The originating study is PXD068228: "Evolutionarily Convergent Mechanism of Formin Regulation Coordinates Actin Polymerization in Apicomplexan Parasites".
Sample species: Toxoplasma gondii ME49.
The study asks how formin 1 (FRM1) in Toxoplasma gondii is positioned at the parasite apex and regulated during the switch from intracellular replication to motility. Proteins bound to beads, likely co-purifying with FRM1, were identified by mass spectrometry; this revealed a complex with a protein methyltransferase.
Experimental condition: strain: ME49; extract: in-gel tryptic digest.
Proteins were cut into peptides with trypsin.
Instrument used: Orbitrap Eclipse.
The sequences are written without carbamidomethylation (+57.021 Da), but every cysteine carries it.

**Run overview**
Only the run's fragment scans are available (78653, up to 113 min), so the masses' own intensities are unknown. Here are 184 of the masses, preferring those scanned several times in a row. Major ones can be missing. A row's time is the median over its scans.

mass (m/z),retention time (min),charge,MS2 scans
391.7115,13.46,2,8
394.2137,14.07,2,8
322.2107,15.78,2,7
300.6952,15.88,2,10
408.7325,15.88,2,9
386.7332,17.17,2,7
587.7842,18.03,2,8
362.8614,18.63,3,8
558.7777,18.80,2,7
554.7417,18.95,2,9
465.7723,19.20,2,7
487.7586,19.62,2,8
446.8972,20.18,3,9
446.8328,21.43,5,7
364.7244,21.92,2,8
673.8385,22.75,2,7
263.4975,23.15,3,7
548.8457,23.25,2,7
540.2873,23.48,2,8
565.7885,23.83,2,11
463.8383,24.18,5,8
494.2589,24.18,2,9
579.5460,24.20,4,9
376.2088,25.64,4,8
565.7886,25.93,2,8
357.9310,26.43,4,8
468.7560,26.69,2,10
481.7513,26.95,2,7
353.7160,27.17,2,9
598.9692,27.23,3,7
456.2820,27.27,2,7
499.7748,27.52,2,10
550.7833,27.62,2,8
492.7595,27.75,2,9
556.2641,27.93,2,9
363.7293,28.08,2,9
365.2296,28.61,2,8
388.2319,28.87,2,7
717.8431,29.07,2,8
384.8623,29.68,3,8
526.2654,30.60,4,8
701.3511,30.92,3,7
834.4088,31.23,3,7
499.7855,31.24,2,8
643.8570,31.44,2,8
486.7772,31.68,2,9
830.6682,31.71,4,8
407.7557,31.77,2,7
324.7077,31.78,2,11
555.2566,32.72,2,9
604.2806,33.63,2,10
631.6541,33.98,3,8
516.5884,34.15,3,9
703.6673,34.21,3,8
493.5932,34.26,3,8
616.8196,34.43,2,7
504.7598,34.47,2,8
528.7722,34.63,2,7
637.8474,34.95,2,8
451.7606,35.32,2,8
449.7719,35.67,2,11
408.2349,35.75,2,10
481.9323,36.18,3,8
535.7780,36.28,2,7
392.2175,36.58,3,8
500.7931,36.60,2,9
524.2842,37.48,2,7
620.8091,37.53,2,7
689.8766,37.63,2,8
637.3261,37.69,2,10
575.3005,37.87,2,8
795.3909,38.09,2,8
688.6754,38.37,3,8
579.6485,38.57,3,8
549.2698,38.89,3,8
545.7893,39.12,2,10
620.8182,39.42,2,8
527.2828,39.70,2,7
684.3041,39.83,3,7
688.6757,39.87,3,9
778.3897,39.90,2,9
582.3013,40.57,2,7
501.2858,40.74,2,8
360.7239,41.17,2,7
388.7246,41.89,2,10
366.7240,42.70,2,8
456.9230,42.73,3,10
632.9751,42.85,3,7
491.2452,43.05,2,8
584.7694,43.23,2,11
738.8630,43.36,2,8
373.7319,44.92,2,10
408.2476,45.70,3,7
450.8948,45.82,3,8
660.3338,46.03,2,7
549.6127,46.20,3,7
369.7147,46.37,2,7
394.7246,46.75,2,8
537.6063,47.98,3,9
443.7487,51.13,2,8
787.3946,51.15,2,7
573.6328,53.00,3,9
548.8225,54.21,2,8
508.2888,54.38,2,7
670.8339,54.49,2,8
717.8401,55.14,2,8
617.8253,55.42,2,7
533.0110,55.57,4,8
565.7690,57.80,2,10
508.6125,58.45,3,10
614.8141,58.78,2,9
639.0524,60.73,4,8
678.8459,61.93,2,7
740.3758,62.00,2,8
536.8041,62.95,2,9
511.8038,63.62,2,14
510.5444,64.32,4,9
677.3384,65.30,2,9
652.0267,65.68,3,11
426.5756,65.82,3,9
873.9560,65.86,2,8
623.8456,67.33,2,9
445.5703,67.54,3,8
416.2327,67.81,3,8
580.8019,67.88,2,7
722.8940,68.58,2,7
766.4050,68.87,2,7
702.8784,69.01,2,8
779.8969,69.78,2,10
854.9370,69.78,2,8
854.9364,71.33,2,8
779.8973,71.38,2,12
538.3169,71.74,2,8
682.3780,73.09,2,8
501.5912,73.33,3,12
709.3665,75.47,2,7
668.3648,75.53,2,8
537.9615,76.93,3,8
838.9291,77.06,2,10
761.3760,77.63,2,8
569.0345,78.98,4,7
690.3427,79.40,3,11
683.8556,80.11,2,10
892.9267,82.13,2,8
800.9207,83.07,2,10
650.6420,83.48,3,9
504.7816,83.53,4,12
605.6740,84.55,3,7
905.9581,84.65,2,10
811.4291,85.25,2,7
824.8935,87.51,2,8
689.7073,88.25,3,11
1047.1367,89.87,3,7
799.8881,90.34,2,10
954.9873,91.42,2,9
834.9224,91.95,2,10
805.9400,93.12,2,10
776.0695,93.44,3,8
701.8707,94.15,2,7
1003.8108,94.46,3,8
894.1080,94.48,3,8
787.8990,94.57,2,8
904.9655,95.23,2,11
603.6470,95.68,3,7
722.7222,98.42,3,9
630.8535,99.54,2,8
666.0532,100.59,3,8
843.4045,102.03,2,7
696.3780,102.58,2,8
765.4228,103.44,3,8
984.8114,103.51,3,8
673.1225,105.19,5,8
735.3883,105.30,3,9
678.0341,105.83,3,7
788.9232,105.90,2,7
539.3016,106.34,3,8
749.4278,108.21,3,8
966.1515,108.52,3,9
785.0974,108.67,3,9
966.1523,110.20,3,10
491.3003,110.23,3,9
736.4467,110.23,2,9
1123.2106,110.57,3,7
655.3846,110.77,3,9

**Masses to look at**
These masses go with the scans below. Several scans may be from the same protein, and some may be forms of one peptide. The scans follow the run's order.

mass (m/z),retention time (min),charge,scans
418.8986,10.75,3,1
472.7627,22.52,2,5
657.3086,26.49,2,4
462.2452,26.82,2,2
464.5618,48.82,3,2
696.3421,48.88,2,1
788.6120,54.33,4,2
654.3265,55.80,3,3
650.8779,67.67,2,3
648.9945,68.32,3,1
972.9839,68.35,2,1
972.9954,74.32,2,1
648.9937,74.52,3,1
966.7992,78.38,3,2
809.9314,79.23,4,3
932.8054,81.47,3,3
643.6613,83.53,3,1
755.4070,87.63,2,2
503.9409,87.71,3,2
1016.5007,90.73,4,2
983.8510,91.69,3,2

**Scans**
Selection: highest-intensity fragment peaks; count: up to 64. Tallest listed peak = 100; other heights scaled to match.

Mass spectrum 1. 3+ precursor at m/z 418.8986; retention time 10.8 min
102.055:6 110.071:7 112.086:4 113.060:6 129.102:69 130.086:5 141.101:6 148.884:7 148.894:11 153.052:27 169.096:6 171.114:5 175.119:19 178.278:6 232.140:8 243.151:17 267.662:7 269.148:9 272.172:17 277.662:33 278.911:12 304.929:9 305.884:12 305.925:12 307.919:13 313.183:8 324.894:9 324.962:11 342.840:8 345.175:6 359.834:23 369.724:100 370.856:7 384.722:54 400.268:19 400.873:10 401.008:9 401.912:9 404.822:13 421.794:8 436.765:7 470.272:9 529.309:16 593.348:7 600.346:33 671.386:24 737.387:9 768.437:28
Annotation: [(384.72, "y7²⁺"), (600.35, "y5"), (768.44, "y7"), (671.39, "y6"), (175.12, "y1"), (400.27, "y3"), (272.17, "y2"), (529.31, "y4"), (102.06, "imm(E)"), (345.18, "b3"), (112.09, "imm(R-NH3)")]
What it could be:
1. SKEAAPAAEKPR | high
Protein: Oxidoreductase, 2OG-Fe(II) oxygenase family protein (TGME49_290920, S8G8I7)

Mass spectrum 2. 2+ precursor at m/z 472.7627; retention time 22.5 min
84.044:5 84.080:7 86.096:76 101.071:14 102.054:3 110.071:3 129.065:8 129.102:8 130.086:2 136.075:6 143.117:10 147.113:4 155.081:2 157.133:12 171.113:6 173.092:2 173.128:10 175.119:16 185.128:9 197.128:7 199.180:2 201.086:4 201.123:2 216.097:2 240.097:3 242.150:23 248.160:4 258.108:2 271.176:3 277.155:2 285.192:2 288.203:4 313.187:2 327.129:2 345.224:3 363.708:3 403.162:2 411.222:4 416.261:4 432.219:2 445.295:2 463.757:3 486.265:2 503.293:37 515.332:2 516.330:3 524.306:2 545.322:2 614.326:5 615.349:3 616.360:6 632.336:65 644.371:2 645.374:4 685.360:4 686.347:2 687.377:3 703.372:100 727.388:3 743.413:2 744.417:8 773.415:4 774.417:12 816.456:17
Annotation: [(703.37, "y6"), (86.10, "imm(L/I)"), (632.34, "y5"), (503.29, "y4"), (242.15, "b3"), (816.46, "y7"), (175.12, "y1"), (101.07, "a2"), (157.13, "int. AL-CO"), (185.13, "int. AL"), (129.07, "b2"), (614.33, "y5-H2O"), (84.04, "imm(E-H2O)"), (288.20, "y2"), (416.26, "y3"), (685.36, "y6-H2O"), (201.09, "int. AE"), (463.76, "precursor-H2O²⁺"), (271.18, "y2-NH3"), (102.05, "imm(E)"), (686.35, "y6-NH3"), (313.19, "b4"), (486.27, "y4-NH3"), (216.10, "int. SQ"), (173.09, "int. AE-CO"), (285.19, "a4")]
What it could be:
1. GALAESQLR | high
Protein: Oxidoreductase, 2OG-Fe(II) oxygenase family protein (TGME49_290920, S8G8I7)

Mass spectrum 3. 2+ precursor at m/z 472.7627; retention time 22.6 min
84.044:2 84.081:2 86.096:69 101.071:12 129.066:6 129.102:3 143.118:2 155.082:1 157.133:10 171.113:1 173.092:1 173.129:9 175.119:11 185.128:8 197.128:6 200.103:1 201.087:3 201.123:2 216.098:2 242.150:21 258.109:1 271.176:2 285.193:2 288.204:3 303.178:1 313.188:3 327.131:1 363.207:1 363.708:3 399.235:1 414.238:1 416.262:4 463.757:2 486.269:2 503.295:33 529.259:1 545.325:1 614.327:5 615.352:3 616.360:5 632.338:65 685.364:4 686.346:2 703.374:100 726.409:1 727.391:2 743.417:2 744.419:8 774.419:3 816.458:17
The same precursor as scan 2 and at about the same time. The peaks in common include scan 2's b4, y1, y2, y3, y4, y5, y6 and y7.
Annotation: [(703.37, "y6"), (86.10, "imm(L/I)"), (632.34, "y5"), (503.30, "y4"), (242.15, "b3"), (816.46, "y7"), (101.07, "a2"), (175.12, "y1"), (157.13, "int. AL-CO"), (185.13, "int. AL"), (129.07, "b2"), (614.33, "y5-H2O"), (416.26, "y3"), (685.36, "y6-H2O"), (288.20, "y2"), (313.19, "b4"), (201.09, "int. AE"), (686.35, "y6-NH3"), (285.19, "a4"), (463.76, "precursor-H2O²⁺"), (84.04, "imm(E-H2O)"), (271.18, "y2-NH3"), (216.10, "int. SQ"), (486.27, "y4-NH3"), (173.09, "int. AE-CO"), (529.26, "b6"), (399.24, "y3-NH3")]
What it could be:
1. GALAESQLR | high
Protein: Oxidoreductase, 2OG-Fe(II) oxygenase family protein (TGME49_290920, S8G8I7)

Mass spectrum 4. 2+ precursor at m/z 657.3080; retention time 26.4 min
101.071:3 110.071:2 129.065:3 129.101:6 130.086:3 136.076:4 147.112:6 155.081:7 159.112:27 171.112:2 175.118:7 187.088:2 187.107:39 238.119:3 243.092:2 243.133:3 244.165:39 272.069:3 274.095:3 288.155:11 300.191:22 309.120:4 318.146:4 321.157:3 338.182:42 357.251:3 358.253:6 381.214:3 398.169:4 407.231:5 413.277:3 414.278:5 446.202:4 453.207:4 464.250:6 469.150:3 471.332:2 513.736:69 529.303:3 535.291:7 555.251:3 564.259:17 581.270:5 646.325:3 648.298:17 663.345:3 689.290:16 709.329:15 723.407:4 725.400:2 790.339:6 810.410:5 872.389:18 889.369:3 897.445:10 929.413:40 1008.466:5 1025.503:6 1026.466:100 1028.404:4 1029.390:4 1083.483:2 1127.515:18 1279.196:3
Annotation: [(1026.47, "y8"), (513.74, "y8²⁺"), (338.18, "y2"), (929.41, "y7"), (187.11, "b2"), (159.11, "a2"), (872.39, "y6"), (1127.52, "y9"), (648.30, "precursor-H2O²⁺"), (564.26, "y9²⁺"), (689.29, "int. PGYQQD"), (709.33, "y5"), (288.16, "b3"), (175.12, "y1"), (155.08, "int. PG"), (581.27, "y4"), (1008.47, "y8-H2O"), (136.08, "imm(Y)"), (318.15, "int. PGY"), (453.21, "y3"), (446.20, "int. PGYQ"), (101.07, "imm(Q)"), (321.16, "y2-NH3"), (555.25, "y9-H2O²⁺")]
What it could be:
1. SVTPGYQQDYR | high
Protein: Helicase associated domain (Ha2) protein (TGME49_318440, A0A125YMN8)

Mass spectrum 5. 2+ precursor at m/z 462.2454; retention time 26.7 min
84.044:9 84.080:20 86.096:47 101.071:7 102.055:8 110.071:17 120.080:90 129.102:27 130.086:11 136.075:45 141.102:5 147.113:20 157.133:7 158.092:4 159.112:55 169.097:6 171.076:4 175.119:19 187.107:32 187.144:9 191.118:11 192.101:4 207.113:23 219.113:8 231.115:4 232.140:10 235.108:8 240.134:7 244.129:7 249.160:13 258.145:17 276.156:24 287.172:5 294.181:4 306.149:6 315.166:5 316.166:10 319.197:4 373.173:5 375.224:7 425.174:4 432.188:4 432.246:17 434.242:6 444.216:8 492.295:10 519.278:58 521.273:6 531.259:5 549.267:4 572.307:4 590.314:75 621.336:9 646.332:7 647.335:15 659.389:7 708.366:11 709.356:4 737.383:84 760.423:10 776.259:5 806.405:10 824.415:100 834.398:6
Annotation: [(824.42, "y8"), (120.08, "imm(F)"), (737.38, "y7"), (590.31, "y6"), (519.28, "y5"), (159.11, "a2"), (187.11, "b2"), (129.10, "y1-H2O"), (276.16, "y2"), (207.11, "int. SF-CO"), (84.08, "imm(K-NH3)"), (147.11, "y1"), (432.25, "y4"), (258.15, "y2-H2O"), (191.12, "int. FA-CO"), (130.09, "y1-NH3"), (806.41, "y8-H2O"), (316.17, "b3-H2O"), (84.04, "imm(E-H2O)"), (102.06, "imm(E)"), (219.11, "int. FA"), (235.11, "int. SF"), (375.22, "y3"), (244.13, "int. SGV"), (169.10, "b2-H2O"), (521.27, "a6"), (315.17, "int. ASGV"), (531.26, "b6-H2O"), (373.17, "int. SGVE"), (572.31, "y6-H2O"), (549.27, "b6")]
What it could be:
1. VSFASGVEK | high
Protein: Oxidoreductase, 2OG-Fe(II) oxygenase family protein (TGME49_290920, S8G8I7)

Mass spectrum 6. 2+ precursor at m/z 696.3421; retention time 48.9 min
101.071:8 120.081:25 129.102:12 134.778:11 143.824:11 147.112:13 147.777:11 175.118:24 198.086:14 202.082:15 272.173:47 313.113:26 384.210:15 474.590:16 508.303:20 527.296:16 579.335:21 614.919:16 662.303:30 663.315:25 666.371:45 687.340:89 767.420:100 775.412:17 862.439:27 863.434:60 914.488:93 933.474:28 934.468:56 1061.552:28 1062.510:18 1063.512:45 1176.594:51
Annotation: [(767.42, "y7"), (914.49, "y8"), (687.34, "precursor-H2O²⁺"), (272.17, "y2"), (666.37, "y6"), (1061.55, "y9"), (313.11, "b3-H2O"), (120.08, "imm(F)"), (175.12, "y1"), (579.34, "y5"), (508.30, "y4"), (384.21, "y7²⁺"), (202.08, "int. SN")]
What it could be:
1. ESNFFTSAHVPR | high
Protein: Oxidoreductase, 2OG-Fe(II) oxygenase family protein (TGME49_290920, S8G8I7)

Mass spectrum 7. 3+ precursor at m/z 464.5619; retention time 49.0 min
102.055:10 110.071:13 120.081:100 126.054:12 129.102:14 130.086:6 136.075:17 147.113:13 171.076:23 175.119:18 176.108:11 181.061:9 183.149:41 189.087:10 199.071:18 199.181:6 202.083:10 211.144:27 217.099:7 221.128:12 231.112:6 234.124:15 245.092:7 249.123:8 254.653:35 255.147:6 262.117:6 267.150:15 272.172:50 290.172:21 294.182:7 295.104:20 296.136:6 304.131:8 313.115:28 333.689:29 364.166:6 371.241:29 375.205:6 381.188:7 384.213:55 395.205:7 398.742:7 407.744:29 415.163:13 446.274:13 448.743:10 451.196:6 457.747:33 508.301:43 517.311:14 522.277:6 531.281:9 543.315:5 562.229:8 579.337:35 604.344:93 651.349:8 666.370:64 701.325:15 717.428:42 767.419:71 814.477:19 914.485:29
Same neutral mass as scan 6, in a different charge state and at about the same time. Recurring here: scan 6's y1, y2, y4, y5, y6, y7, y7²⁺ and y8.
Annotation: [(120.08, "imm(F)"), (767.42, "y7"), (666.37, "y6"), (384.21, "y7²⁺"), (272.17, "y2"), (508.30, "y4"), (254.65, "y4²⁺"), (579.34, "y5"), (457.75, "y8²⁺"), (371.24, "y3"), (333.69, "y6²⁺"), (914.49, "y8"), (313.12, "b3-H2O"), (290.17, "y5²⁺"), (175.12, "y1"), (199.07, "b2-H2O"), (234.12, "int. NF-CO"), (110.07, "imm(H)"), (221.13, "int. FT-CO"), (102.06, "a1"), (448.74, "y8-H2O²⁺"), (202.08, "int. SN"), (189.09, "a2"), (531.28, "y9²⁺"), (249.12, "int. FT"), (395.21, "int. SAHV"), (262.12, "int. NF"), (255.15, "y2-NH3"), (296.14, "int. SAH"), (375.21, "y7-H2O²⁺"), (522.28, "y9-H2O²⁺"), (231.11, "int. FT-H2O")]
What it could be:
1. ESNFFTSAHVPR | high
Protein: Oxidoreductase, 2OG-Fe(II) oxygenase family protein (TGME49_290920, S8G8I7)

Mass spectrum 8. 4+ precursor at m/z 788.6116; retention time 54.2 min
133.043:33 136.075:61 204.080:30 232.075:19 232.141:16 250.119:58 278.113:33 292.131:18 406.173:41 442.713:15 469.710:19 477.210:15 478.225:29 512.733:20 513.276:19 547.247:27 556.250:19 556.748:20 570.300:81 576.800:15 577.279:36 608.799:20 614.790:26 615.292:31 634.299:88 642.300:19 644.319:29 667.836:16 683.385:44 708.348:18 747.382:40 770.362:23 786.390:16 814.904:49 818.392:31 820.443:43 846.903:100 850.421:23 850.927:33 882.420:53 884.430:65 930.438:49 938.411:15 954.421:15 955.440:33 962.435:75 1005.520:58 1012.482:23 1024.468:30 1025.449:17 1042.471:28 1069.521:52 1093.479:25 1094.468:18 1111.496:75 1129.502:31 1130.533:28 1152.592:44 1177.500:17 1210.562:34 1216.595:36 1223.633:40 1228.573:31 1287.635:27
Annotation: [(846.90, "y16²⁺"), (634.30, "y6"), (570.30, "y6-CH4SO"), (962.44, "y18²⁺"), (1111.50, "b10-H2O"), (136.08, "imm(Y)"), (250.12, "a2"), (1005.52, "y10-CH4SO"), (882.42, "y17²⁺"), (1069.52, "y10"), (814.90, "y16-CH4SO²⁺"), (930.44, "y18-CH4SO²⁺"), (683.39, "y7-CH4SO"), (1152.59, "y11-CH4SO"), (820.44, "y8-CH4SO"), (406.17, "b3"), (1223.63, "y12-CH4SO"), (747.38, "y7"), (577.28, "y5"), (1216.60, "y11"), (1210.56, "b11-H2O"), (278.11, "b2"), (955.44, "b8"), (850.93, "y17-CH4SO²⁺ iso1"), (133.04, "imm(C(cam))"), (1228.57, "b11"), (1129.50, "b10"), (615.29, "b11²⁺ iso1"), (818.39, "y15²⁺"), (1024.47, "b9-H2O"), (204.08, "int. CA-CO"), (644.32, "y12²⁺"), (478.23, "b8²⁺"), (1042.47, "b9"), (1287.64, "y12"), (614.79, "b11²⁺"), (770.36, "b6"), (850.42, "y17-CH4SO²⁺"), (512.73, "b9-H2O²⁺"), (608.80, "y11²⁺"), (556.75, "b10-NH3²⁺"), (469.71, "b8-NH3²⁺"), (232.08, "int. CA"), (556.25, "b10-H2O²⁺"), (642.30, "b5"), (513.28, "y5-CH4SO"), (292.13, "int. YQ"), (708.35, "y13²⁺"), (1025.45, "b9-NH3"), (232.14, "y2"), (786.39, "y15-CH4SO²⁺"), (938.41, "b8-NH3"), (576.80, "y11-CH4SO²⁺")]
What it could be:
1. NYQVHQNASSVCAGGYQAFGQHLGPTM[Oxidation]GR | high
Protein: Helicase associated domain (Ha2) protein (TGME49_318440, A0A125YMN8)

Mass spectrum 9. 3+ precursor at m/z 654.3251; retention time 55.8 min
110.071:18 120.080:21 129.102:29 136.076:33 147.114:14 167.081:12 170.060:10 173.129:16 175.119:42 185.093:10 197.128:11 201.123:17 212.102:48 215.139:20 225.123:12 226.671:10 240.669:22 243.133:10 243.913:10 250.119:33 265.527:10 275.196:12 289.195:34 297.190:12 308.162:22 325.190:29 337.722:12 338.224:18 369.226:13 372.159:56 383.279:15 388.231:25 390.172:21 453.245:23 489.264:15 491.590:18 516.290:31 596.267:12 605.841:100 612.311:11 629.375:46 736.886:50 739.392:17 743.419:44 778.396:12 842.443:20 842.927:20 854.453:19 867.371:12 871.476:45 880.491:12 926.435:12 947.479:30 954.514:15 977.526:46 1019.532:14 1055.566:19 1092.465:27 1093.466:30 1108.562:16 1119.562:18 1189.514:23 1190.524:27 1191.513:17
Annotation: [(372.16, "b3-H2O"), (629.38, "y5"), (871.48, "y7"), (743.42, "y6"), (175.12, "y1"), (516.29, "y4"), (325.19, "int. PNL"), (388.23, "y3"), (453.25, "int. PNLQ"), (390.17, "b3"), (215.14, "a2"), (854.45, "y7-NH3"), (1055.57, "y9-CH4SO"), (1119.56, "y9"), (954.51, "y8-CH4SO"), (926.44, "b8-NH3"), (225.12, "b2-H2O"), (243.13, "b2")]
What it could be:
1. ELM[Oxidation]PNLQTM[Oxidation]QNLQNVR | high
Protein: Helicase associated domain (Ha2) protein (TGME49_318440, A0A125YMN8)

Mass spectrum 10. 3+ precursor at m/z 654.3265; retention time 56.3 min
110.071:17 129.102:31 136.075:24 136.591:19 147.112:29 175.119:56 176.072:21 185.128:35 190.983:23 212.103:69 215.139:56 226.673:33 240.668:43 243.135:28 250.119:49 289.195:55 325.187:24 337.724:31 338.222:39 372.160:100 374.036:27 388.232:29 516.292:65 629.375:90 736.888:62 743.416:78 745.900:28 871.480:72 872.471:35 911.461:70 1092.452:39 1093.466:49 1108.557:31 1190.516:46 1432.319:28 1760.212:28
Same precursor as scan 9. Recurring here: that scan's b2, y1, y3, y4, y5, y6 and y7.
Annotation: [(372.16, "b3-H2O"), (629.38, "y5"), (743.42, "y6"), (871.48, "y7"), (516.29, "y4"), (175.12, "y1"), (215.14, "a2"), (388.23, "y3"), (243.14, "b2"), (325.19, "int. PNL")]
What it could be:
1. ELM[Oxidation]PNLQTM[Oxidation]QNLQNVR | fairly high
Protein: Helicase associated domain (Ha2) protein (TGME49_318440, A0A125YMN8)

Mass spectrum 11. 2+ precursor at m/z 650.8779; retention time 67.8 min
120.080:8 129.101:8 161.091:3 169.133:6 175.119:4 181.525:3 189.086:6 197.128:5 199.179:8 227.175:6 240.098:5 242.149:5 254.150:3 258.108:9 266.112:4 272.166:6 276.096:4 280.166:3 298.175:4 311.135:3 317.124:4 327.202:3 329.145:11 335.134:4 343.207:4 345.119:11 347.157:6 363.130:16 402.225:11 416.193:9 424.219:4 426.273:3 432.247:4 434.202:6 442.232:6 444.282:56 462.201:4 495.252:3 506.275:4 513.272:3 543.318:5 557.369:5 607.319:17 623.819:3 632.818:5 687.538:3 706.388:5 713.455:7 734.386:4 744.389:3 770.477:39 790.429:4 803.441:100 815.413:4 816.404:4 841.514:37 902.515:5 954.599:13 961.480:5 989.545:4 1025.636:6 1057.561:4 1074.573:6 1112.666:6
Annotation: [(444.28, "y4"), (770.48, "y8"), (841.51, "y9"), (954.60, "y10"), (329.15, "b4-H2O"), (258.11, "b3-H2O"), (129.10, "y1-H2O"), (713.46, "y7"), (189.09, "b2"), (1025.64, "y11"), (347.16, "b4"), (1112.67, "y12"), (442.23, "b5-H2O"), (557.37, "y5"), (242.15, "int. LAG"), (298.18, "int. IPS"), (513.27, "b6-H2O"), (280.17, "int. IPS-H2O"), (327.20, "int. GGVI"), (161.09, "a2"), (426.27, "y4-H2O"), (744.39, "b9")]
What it could be:
1. TSSALAGGVIPSIK | high
Protein: Oxidoreductase, 2OG-Fe(II) oxygenase family protein (TGME49_290920, S8G8I7)

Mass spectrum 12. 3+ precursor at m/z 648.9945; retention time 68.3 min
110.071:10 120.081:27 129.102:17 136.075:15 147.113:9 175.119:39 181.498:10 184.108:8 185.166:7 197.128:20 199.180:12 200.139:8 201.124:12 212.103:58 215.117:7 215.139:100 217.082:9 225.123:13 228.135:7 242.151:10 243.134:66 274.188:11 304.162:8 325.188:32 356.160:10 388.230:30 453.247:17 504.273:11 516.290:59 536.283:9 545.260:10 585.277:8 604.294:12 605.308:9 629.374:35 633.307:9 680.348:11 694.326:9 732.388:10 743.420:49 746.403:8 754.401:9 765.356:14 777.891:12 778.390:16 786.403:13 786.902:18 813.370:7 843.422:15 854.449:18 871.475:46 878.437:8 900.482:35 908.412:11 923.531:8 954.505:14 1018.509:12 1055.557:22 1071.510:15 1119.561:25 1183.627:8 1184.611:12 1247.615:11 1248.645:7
Compared with scan 9, the neutral mass is about 15.99 Da lighter. The peaks in common include scan 9's b2, y1, y3, y4, y5, y6, y7 and y9.
Annotation: [(215.14, "a2"), (243.13, "b2"), (516.29, "y4"), (212.10, "int. PN"), (743.42, "y6"), (871.48, "y7"), (175.12, "y1"), (629.37, "y5"), (325.19, "int. PNL"), (388.23, "y3"), (1119.56, "y9"), (1055.56, "y9-CH4SO"), (854.45, "y7-NH3"), (786.90, "y13²⁺ iso1"), (453.25, "int. PNLQ"), (778.39, "y13-NH3²⁺ iso1"), (786.40, "y13²⁺"), (225.12, "b2-H2O"), (1018.51, "y8"), (777.89, "y13-NH3²⁺"), (274.19, "y2"), (680.35, "b6-H2O"), (1247.62, "y10"), (242.15, "int. LQ"), (356.16, "b3-H2O"), (754.40, "y13-CH4SO²⁺"), (585.28, "b5"), (200.14, "int. NL-CO"), (1183.63, "y10-CH4SO"), (184.11, "int. PN-CO"), (228.14, "int. NL")]
What it could be:
1. ELMPNLQTM[Oxidation]QNLQNVR | high
Protein: Helicase associated domain (Ha2) protein (TGME49_318440, A0A125YMN8)

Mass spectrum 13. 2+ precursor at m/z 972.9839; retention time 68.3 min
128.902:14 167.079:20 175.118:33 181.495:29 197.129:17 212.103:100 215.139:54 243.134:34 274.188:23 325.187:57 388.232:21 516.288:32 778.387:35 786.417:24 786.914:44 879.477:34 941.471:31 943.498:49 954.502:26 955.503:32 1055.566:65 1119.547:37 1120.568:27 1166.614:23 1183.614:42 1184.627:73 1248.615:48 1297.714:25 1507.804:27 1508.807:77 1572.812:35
Same neutral mass as scan 12, at another charge and at about the same time. Shared peaks include scan 12's b2, y1, y2, y3, y4, y9 and y13²⁺.
Annotation: [(1055.57, "y9-CH4SO"), (325.19, "int. PNL"), (215.14, "a2"), (786.91, "y13²⁺ iso1"), (1183.61, "y10-CH4SO"), (1119.55, "y9"), (243.13, "b2"), (175.12, "y1"), (516.29, "y4"), (1507.80, "y13-CH4SO"), (786.42, "y13²⁺"), (274.19, "y2"), (388.23, "y3")]
What it could be:
1. ELMPNLQTM[Oxidation]QNLQNVR | fairly high
Protein: Helicase associated domain (Ha2) protein (TGME49_318440, A0A125YMN8)

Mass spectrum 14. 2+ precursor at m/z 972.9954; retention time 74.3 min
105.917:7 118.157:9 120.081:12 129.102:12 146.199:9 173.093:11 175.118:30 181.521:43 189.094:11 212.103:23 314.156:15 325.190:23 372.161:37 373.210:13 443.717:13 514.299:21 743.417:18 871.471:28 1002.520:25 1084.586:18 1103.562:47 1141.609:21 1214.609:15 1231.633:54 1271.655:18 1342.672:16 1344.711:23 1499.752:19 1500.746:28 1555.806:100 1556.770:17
The same neutral mass as scan 12, at another charge, but 6 min later. A modification may sit on another residue here, which would move the fragments between the two sites. Shared peaks include scan 12's y1, y6 and y7.
Annotation: [(1555.81, "y13"), (1231.63, "y10"), (1103.56, "y9"), (372.16, "b3-H2O"), (175.12, "y1"), (871.47, "y7"), (1002.52, "y8"), (212.10, "int. PN"), (1344.71, "y11"), (325.19, "int. PNL"), (743.42, "y6"), (1214.61, "y10-NH3")]
What it could be:
1. ELM[Oxidation]PNLQTMQNLQNVR | fairly high
Protein: Helicase associated domain (Ha2) protein (TGME49_318440, A0A125YMN8)

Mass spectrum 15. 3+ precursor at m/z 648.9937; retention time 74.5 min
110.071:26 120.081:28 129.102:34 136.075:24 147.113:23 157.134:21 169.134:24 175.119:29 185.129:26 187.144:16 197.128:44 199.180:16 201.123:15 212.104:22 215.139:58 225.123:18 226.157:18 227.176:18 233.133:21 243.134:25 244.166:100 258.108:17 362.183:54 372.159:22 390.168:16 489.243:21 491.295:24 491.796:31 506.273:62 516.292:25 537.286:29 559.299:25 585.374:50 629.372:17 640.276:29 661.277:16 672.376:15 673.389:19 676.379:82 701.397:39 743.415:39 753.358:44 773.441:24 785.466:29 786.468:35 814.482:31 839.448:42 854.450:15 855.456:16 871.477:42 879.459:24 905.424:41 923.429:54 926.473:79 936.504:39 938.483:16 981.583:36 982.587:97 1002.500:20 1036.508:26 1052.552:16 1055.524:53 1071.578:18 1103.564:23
Same precursor as scan 12, but 6 min later. A modification may sit on another residue here, which would move the fragments between the two sites. Shared peaks include scan 12's b2, y1, y4, y5, y6 and y7.
Annotation: [(215.14, "a2"), (871.48, "y7"), (743.42, "y6"), (175.12, "y1"), (516.29, "y4"), (243.13, "b2"), (879.46, "b8-CH4SO"), (1103.56, "y9"), (372.16, "b3-H2O"), (1002.50, "y8"), (225.12, "b2-H2O"), (629.37, "y5"), (390.17, "b3"), (855.46, "y7-NH3 iso1"), (854.45, "y7-NH3")]
What it could be:
1. ELM[Oxidation]PNLQTMQNLQNVR | high
Protein: Helicase associated domain (Ha2) protein (TGME49_318440, A0A125YMN8)

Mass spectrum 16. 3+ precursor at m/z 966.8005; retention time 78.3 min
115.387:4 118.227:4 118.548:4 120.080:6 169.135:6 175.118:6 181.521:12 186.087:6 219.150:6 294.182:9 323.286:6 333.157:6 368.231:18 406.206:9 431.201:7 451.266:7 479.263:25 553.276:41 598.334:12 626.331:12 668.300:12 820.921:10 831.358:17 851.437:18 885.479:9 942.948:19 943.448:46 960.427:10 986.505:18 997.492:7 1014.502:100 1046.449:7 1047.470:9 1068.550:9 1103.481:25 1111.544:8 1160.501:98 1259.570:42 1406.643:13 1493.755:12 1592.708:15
Annotation: [(1014.50, "b10"), (1160.50, "y11"), (1259.57, "y12"), (553.28, "y5"), (1103.48, "y10"), (479.26, "int. PPVGQ"), (942.95, "y18²⁺"), (986.51, "a10"), (851.44, "b9"), (831.36, "y7"), (1406.64, "y13"), (668.30, "y6"), (626.33, "int. PPVGQF"), (406.21, "y4"), (294.18, "int. PPV"), (1111.54, "b11"), (1046.45, "y9"), (997.49, "b10-NH3"), (186.09, "int. GQ"), (175.12, "y1"), (333.16, "int. GQF"), (120.08, "imm(F)")]
What it could be:
1. AAQTALTHGYPPVGQFVGGSQYDFSGSR | fairly high
Protein: Helicase associated domain (Ha2) protein (TGME49_318440, A0A125YMN8)

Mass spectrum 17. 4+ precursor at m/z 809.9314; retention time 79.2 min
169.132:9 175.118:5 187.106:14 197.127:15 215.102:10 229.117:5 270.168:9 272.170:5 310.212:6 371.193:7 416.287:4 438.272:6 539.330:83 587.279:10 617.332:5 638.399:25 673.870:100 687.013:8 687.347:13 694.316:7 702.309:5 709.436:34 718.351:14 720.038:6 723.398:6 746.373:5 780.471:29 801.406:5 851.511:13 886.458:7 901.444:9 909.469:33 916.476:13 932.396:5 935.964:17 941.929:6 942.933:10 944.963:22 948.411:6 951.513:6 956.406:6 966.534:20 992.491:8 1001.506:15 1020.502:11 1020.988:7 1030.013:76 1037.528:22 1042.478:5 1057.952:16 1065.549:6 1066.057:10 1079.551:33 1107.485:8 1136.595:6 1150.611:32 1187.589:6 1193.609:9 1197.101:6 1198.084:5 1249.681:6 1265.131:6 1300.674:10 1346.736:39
Annotation: [(539.33, "y5"), (1030.01, "b22²⁺"), (709.44, "y7"), (1079.55, "b23²⁺"), (780.47, "y8"), (638.40, "y6"), (944.96, "b20²⁺"), (966.53, "y10"), (935.96, "b20-H2O²⁺"), (197.13, "int. VP"), (1001.51, "b21²⁺"), (718.35, "b15²⁺"), (851.51, "y9"), (687.35, "b22³⁺ iso1"), (901.44, "b19²⁺"), (270.17, "y5²⁺"), (1193.61, "b25²⁺"), (169.13, "int. VP-CO"), (992.49, "b21-H2O²⁺"), (687.01, "b22³⁺"), (694.32, "b7"), (951.51, "y30³⁺"), (720.04, "b23³⁺"), (272.17, "y2"), (229.12, "int. LD"), (175.12, "y1")]
What it could be:
1. ATDPTHAGSSPSAVRPPTASLGVLDAAAVPVAPR | fairly high
Protein: Oxidoreductase, 2OG-Fe(II) oxygenase family protein (TGME49_290920, S8G8I7)
Likely co-fragmented peptide: SSVPVLQGSSFDGVIK, charge 2, m/z 810.43; its peaks: b4 371.19, y4 416.29, y9 909.47, y10 1037.53, y11 1150.61, y12 1249.68, y13 1346.74

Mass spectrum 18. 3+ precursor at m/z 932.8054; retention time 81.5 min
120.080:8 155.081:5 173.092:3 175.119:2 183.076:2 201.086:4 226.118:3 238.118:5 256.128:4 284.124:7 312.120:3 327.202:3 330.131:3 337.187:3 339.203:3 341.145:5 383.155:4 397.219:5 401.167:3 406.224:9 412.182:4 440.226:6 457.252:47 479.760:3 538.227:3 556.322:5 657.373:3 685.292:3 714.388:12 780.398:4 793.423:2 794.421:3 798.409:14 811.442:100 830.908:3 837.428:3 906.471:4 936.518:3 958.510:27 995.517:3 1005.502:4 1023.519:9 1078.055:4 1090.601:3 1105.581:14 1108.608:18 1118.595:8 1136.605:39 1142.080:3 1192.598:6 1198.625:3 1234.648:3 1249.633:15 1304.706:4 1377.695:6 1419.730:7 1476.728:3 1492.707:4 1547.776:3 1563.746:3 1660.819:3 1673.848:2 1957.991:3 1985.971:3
Annotation: [(811.44, "y9"), (457.25, "y5"), (1136.61, "b11"), (958.51, "y10"), (1108.61, "a11"), (1249.63, "y13"), (1105.58, "y11"), (798.41, "b7"), (714.39, "y8"), (406.22, "y9²⁺"), (1023.52, "b10"), (1118.60, "b11-H2O"), (120.08, "imm(F)"), (1419.73, "b14"), (284.12, "int. PAD"), (1377.70, "y15"), (1192.60, "y12"), (440.23, "y5-NH3"), (556.32, "y6"), (341.15, "int. PADG"), (155.08, "int. PG"), (397.22, "y9-H2O²⁺"), (238.12, "int. PGT-H2O"), (201.09, "b2"), (1304.71, "b13"), (1492.71, "y16"), (1005.50, "b10-H2O"), (1078.06, "y23²⁺"), (383.16, "b4-H2O"), (412.18, "int. PADGA"), (780.40, "b7-H2O"), (256.13, "int. PGT"), (1142.08, "y24²⁺"), (479.76, "y10²⁺"), (401.17, "b4"), (1476.73, "b15"), (657.37, "y7"), (837.43, "b18-H2O²⁺"), (1660.82, "y18"), (1985.97, "b20"), (1547.78, "b16"), (330.13, "b3"), (226.12, "int. PGA"), (312.12, "b3-H2O"), (794.42, "y9-NH3"), (339.20, "int. PGAL"), (1563.75, "y17"), (173.09, "a2"), (1198.63, "y25²⁺"), (830.91, "y18²⁺"), (183.08, "b2-H2O"), (793.42, "y9-H2O"), (175.12, "y1"), (1673.85, "b18-H2O")]
What it could be:
1. EAEALQRPGALPADGAGSFFPGTVPGAGR | high
Protein: Helicase associated domain (Ha2) protein (TGME49_318440, A0A125YMN8)

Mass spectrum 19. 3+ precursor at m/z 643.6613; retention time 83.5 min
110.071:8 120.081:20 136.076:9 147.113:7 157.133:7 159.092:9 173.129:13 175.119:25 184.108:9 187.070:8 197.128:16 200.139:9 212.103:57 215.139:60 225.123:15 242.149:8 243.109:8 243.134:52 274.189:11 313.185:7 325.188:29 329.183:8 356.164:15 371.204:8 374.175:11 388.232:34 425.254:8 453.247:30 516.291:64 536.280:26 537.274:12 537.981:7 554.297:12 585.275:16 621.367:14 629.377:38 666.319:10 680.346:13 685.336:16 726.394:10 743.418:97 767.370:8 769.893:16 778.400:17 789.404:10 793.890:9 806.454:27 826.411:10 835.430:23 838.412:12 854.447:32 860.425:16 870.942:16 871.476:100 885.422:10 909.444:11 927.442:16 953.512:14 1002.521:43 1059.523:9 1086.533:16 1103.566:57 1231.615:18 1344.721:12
Relative to scan 13, the neutral mass is about 15.99 Da lighter. Shared peaks include that scan's b2, y1, y2, y3 and y4. Shifted by that mass: scan 13's y9 to 1103.57.
Annotation: [(871.48, "y7"), (743.42, "y6"), (516.29, "y4"), (215.14, "a2"), (212.10, "int. PN"), (1103.57, "y9"), (243.13, "b2"), (1002.52, "y8"), (629.38, "y5"), (388.23, "y3"), (854.45, "y7-NH3"), (453.25, "int. PNLQ"), (325.19, "int. PNL"), (175.12, "y1"), (1231.62, "y10"), (778.40, "y13²⁺"), (1086.53, "y9-NH3"), (585.28, "b5"), (685.34, "int. PNLQTM"), (769.89, "y13-NH3²⁺"), (356.16, "b3-H2O"), (225.12, "b2-H2O"), (680.35, "b6-H2O"), (1344.72, "y11"), (554.30, "int. PNLQT"), (274.19, "y2"), (374.18, "b3"), (909.44, "b8-H2O"), (726.39, "y6-NH3"), (826.41, "b7"), (184.11, "int. PN-CO"), (243.11, "int. QN"), (242.15, "int. LQ"), (371.20, "y3-NH3")]
What it could be:
1. ELMPNLQTMQNLQNVR | high
Protein: Helicase associated domain (Ha2) protein (TGME49_318440, A0A125YMN8)

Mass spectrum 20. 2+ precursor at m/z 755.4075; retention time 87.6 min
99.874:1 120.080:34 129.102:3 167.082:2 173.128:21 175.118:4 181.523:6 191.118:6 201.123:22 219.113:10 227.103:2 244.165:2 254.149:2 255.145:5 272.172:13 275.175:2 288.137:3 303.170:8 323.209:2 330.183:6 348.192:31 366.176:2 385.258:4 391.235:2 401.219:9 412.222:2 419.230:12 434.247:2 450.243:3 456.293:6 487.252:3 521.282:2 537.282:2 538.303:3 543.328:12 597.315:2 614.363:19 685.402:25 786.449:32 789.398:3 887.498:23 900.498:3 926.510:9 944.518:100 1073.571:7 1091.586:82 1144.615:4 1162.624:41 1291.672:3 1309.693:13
Annotation: [(944.52, "y10"), (1091.59, "y11"), (1162.62, "y12"), (120.08, "imm(F)"), (786.45, "y8"), (348.19, "b3"), (685.40, "y7"), (887.50, "y9"), (201.12, "b2"), (173.13, "a2"), (614.36, "y6"), (272.17, "y2"), (1309.69, "y13"), (419.23, "b4"), (543.33, "y5"), (219.11, "int. FA"), (401.22, "b4-H2O"), (926.51, "y10-H2O"), (1073.57, "y11-H2O"), (330.18, "b3-H2O"), (456.29, "y4"), (191.12, "int. FA-CO"), (255.15, "y2-NH3"), (385.26, "y3"), (175.12, "y1"), (1144.62, "y12-H2O"), (1291.67, "y13-H2O"), (391.24, "a4")]
What it could be:
1. SLFAFGTTAASALPR | high
Protein: Oxidoreductase, 2OG-Fe(II) oxygenase family protein (TGME49_290920, S8G8I7)

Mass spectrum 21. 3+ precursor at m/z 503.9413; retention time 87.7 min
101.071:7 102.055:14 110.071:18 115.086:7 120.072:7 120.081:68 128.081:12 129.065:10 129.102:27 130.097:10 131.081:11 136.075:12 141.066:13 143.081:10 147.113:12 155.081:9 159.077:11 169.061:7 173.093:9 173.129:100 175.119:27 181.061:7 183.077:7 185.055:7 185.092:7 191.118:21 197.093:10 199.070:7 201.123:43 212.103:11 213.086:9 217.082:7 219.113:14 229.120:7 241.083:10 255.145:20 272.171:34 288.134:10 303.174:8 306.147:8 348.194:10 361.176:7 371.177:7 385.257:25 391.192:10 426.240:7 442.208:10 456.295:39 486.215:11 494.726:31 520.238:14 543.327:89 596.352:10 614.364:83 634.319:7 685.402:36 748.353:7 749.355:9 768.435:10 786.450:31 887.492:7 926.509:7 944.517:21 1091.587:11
Same neutral mass as scan 20, in a different charge state and at about the same time. Shared peaks include scan 20's y4, y5, y6, y7, y8, y9, y10 and y11.
Annotation: [(173.13, "a2"), (543.33, "y5"), (614.36, "y6"), (120.08, "imm(F)"), (201.12, "b2"), (456.30, "y4"), (685.40, "y7"), (272.17, "y2"), (786.45, "y8"), (175.12, "y1"), (385.26, "y3"), (944.52, "y10"), (191.12, "int. FA-CO"), (255.15, "y2-NH3"), (219.11, "int. FA"), (141.07, "int. GT-H2O"), (131.08, "int. GT-CO"), (159.08, "int. GT"), (1091.59, "y11"), (348.19, "b3"), (288.13, "int. FGT-H2O"), (768.44, "y8-H2O"), (596.35, "y6-H2O"), (143.08, "int. AA"), (173.09, "int. TA"), (155.08, "int. TA-H2O"), (306.15, "int. FGT"), (926.51, "y10-H2O"), (115.09, "int. AA-CO"), (887.49, "y9")]
What it could be:
1. SLFAFGTTAASALPR | high
Protein: Oxidoreductase, 2OG-Fe(II) oxygenase family protein (TGME49_290920, S8G8I7)

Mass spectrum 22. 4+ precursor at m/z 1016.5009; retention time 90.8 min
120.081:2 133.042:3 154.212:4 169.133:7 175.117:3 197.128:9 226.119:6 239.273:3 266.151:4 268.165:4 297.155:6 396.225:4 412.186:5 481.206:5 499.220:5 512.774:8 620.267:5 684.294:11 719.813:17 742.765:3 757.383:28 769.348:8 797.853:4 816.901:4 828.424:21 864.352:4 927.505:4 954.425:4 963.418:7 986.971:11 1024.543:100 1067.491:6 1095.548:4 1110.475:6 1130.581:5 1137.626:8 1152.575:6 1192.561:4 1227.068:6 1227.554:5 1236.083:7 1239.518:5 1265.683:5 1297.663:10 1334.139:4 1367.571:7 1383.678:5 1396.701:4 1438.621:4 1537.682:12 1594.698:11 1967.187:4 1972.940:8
Annotation: [(1024.54, "y9"), (757.38, "y6"), (828.42, "y7"), (719.81, "b13²⁺"), (1537.68, "b14"), (986.97, "b19²⁺"), (684.29, "b12²⁺"), (1594.70, "b15"), (1297.66, "y11"), (197.13, "int. PV"), (1972.94, "b19"), (512.77, "y9²⁺"), (1137.63, "y10"), (769.35, "b14²⁺"), (963.42, "b9"), (1367.57, "b12"), (169.13, "int. PV-CO"), (1236.08, "b24²⁺"), (226.12, "int. PQ"), (1227.07, "b24-H2O²⁺"), (1110.48, "b10"), (297.16, "int. PQA"), (1227.55, "b24-NH3²⁺"), (1383.68, "b27²⁺"), (412.19, "int. PQAD"), (1239.52, "b11"), (620.27, "b11²⁺"), (1192.56, "b23²⁺"), (1438.62, "b13"), (927.51, "y8"), (1334.14, "b26²⁺"), (797.85, "b15²⁺"), (864.35, "b8"), (1396.70, "y12"), (268.17, "int. PVA"), (266.15, "y4²⁺"), (133.04, "imm(C(cam))"), (175.12, "y1"), (120.08, "imm(F)")]
What it could be:
1. VHCHDSAGVFEQAVGPPALPQADSPVVCLPVAPEEVQR | high
Protein: Oxidoreductase, 2OG-Fe(II) oxygenase family protein (TGME49_290920, S8G8I7)

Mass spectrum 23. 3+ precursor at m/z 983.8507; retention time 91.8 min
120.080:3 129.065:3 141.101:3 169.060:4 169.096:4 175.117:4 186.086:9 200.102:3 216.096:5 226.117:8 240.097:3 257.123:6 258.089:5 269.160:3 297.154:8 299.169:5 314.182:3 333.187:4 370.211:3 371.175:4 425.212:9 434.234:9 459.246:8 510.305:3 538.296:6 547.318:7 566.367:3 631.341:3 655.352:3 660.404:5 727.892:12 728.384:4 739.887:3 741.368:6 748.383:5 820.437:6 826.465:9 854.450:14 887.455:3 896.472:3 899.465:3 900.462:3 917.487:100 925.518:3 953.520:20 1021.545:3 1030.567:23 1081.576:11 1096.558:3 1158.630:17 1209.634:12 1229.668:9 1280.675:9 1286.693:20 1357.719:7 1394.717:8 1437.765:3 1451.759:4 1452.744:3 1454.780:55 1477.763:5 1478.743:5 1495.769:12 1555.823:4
Annotation: [(917.49, "y8"), (1454.78, "y14"), (1030.57, "y9"), (1286.69, "y12"), (953.52, "b9"), (1158.63, "y10"), (854.45, "b8"), (1209.63, "b11"), (727.89, "y14²⁺"), (1495.77, "b14"), (1081.58, "b10"), (1280.68, "b12"), (434.23, "y4"), (186.09, "b2"), (425.21, "int. PAGAQ"), (1229.67, "y11"), (1394.72, "b13"), (226.12, "int. PAG"), (297.15, "int. PAGA"), (459.25, "y8²⁺"), (1357.72, "y13"), (547.32, "y5"), (538.30, "int. PAGAQL"), (257.12, "int. QQ"), (741.37, "b7"), (820.44, "y7"), (1477.76, "b14-H2O"), (660.40, "y6"), (258.09, "int. PC"), (748.38, "b14²⁺"), (299.17, "b3"), (1478.74, "b14-NH3"), (216.10, "int. NT"), (371.18, "int. LPC"), (333.19, "y3"), (175.12, "y1"), (169.10, "int. PA"), (1555.82, "y15"), (169.06, "b2-NH3"), (900.46, "y8-NH3"), (200.10, "int. QA"), (141.10, "int. PA-CO"), (129.07, "int. AG"), (887.46, "b18-H2O²⁺"), (896.47, "b18²⁺"), (925.52, "a9"), (899.47, "y8-H2O"), (1437.77, "y14-NH3"), (370.21, "b4"), (120.08, "imm(F)")]
What it could be:
1. GQLAFSHLVQQANTPAGAQLPCLLTASR | high
Protein: Oxidoreductase, 2OG-Fe(II) oxygenase family protein (TGME49_290920, S8G8I7)

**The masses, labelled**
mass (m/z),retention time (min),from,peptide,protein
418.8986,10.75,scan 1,SKEAAPAAEKPR,"Oxidoreductase, 2OG-Fe(II) oxygenase family protein (S8G8I7)"
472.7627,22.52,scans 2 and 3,GALAESQLR,"Oxidoreductase, 2OG-Fe(II) oxygenase family protein (S8G8I7)"
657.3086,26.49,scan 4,SVTPGYQQDYR,Helicase associated domain (Ha2) protein (A0A125YMN8)
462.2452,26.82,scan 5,VSFASGVEK,"Oxidoreductase, 2OG-Fe(II) oxygenase family protein (S8G8I7)"
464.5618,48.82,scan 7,ESNFFTSAHVPR,"Oxidoreductase, 2OG-Fe(II) oxygenase family protein (S8G8I7)"
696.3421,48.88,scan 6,ESNFFTSAHVPR,"Oxidoreductase, 2OG-Fe(II) oxygenase family protein (S8G8I7)"
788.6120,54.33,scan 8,NYQVHQNASSVCAGGYQAFGQHLGPTM[Oxidation]GR,Helicase associated domain (Ha2) protein (A0A125YMN8)
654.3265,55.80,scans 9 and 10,ELM[Oxidation]PNLQTM[Oxidation]QNLQNVR,Helicase associated domain (Ha2) protein (A0A125YMN8)
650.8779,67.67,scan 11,TSSALAGGVIPSIK,"Oxidoreductase, 2OG-Fe(II) oxygenase family protein (S8G8I7)"
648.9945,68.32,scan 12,ELMPNLQTM[Oxidation]QNLQNVR,Helicase associated domain (Ha2) protein (A0A125YMN8)
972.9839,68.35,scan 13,ELMPNLQTM[Oxidation]QNLQNVR,Helicase associated domain (Ha2) protein (A0A125YMN8)
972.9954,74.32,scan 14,ELM[Oxidation]PNLQTMQNLQNVR,Helicase associated domain (Ha2) protein (A0A125YMN8)
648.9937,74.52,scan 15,ELM[Oxidation]PNLQTMQNLQNVR,Helicase associated domain (Ha2) protein (A0A125YMN8)
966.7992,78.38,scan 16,AAQTALTHGYPPVGQFVGGSQYDFSGSR,Helicase associated domain (Ha2) protein (A0A125YMN8)
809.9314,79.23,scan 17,ATDPTHAGSSPSAVRPPTASLGVLDAAAVPVAPR,"Oxidoreductase, 2OG-Fe(II) oxygenase family protein (S8G8I7)"
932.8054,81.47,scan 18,EAEALQRPGALPADGAGSFFPGTVPGAGR,Helicase associated domain (Ha2) protein (A0A125YMN8)
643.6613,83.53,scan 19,ELMPNLQTMQNLQNVR,Helicase associated domain (Ha2) protein (A0A125YMN8)
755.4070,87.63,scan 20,SLFAFGTTAASALPR,"Oxidoreductase, 2OG-Fe(II) oxygenase family protein (S8G8I7)"
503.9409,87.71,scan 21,SLFAFGTTAASALPR,"Oxidoreductase, 2OG-Fe(II) oxygenase family protein (S8G8I7)"
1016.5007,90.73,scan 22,VHCHDSAGVFEQAVGPPALPQADSPVVCLPVAPEEVQR,"Oxidoreductase, 2OG-Fe(II) oxygenase family protein (S8G8I7)"
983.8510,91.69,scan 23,GQLAFSHLVQQANTPAGAQLPCLLTASR,"Oxidoreductase, 2OG-Fe(II) oxygenase family protein (S8G8I7)"

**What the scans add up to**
- Scans 1, 2, 3, 5, 6, 7, 11, 17, 20, 21, 22 and 23: 9 peptides of Oxidoreductase, 2OG-Fe(II) oxygenase family protein (TGME49_290920, S8G8I7). These scans cover residues 12-61, 88-121, 145-185, 223-259 and 309-317 of its 967 residues.
- Scans 4, 8, 9, 10, 12, 13, 14, 15, 16, 18 and 19: 5 peptides of Helicase associated domain (Ha2) protein (TGME49_318440, A0A125YMN8). These scans cover residues 2101-2168 and 2182-2226 of its 2234 residues.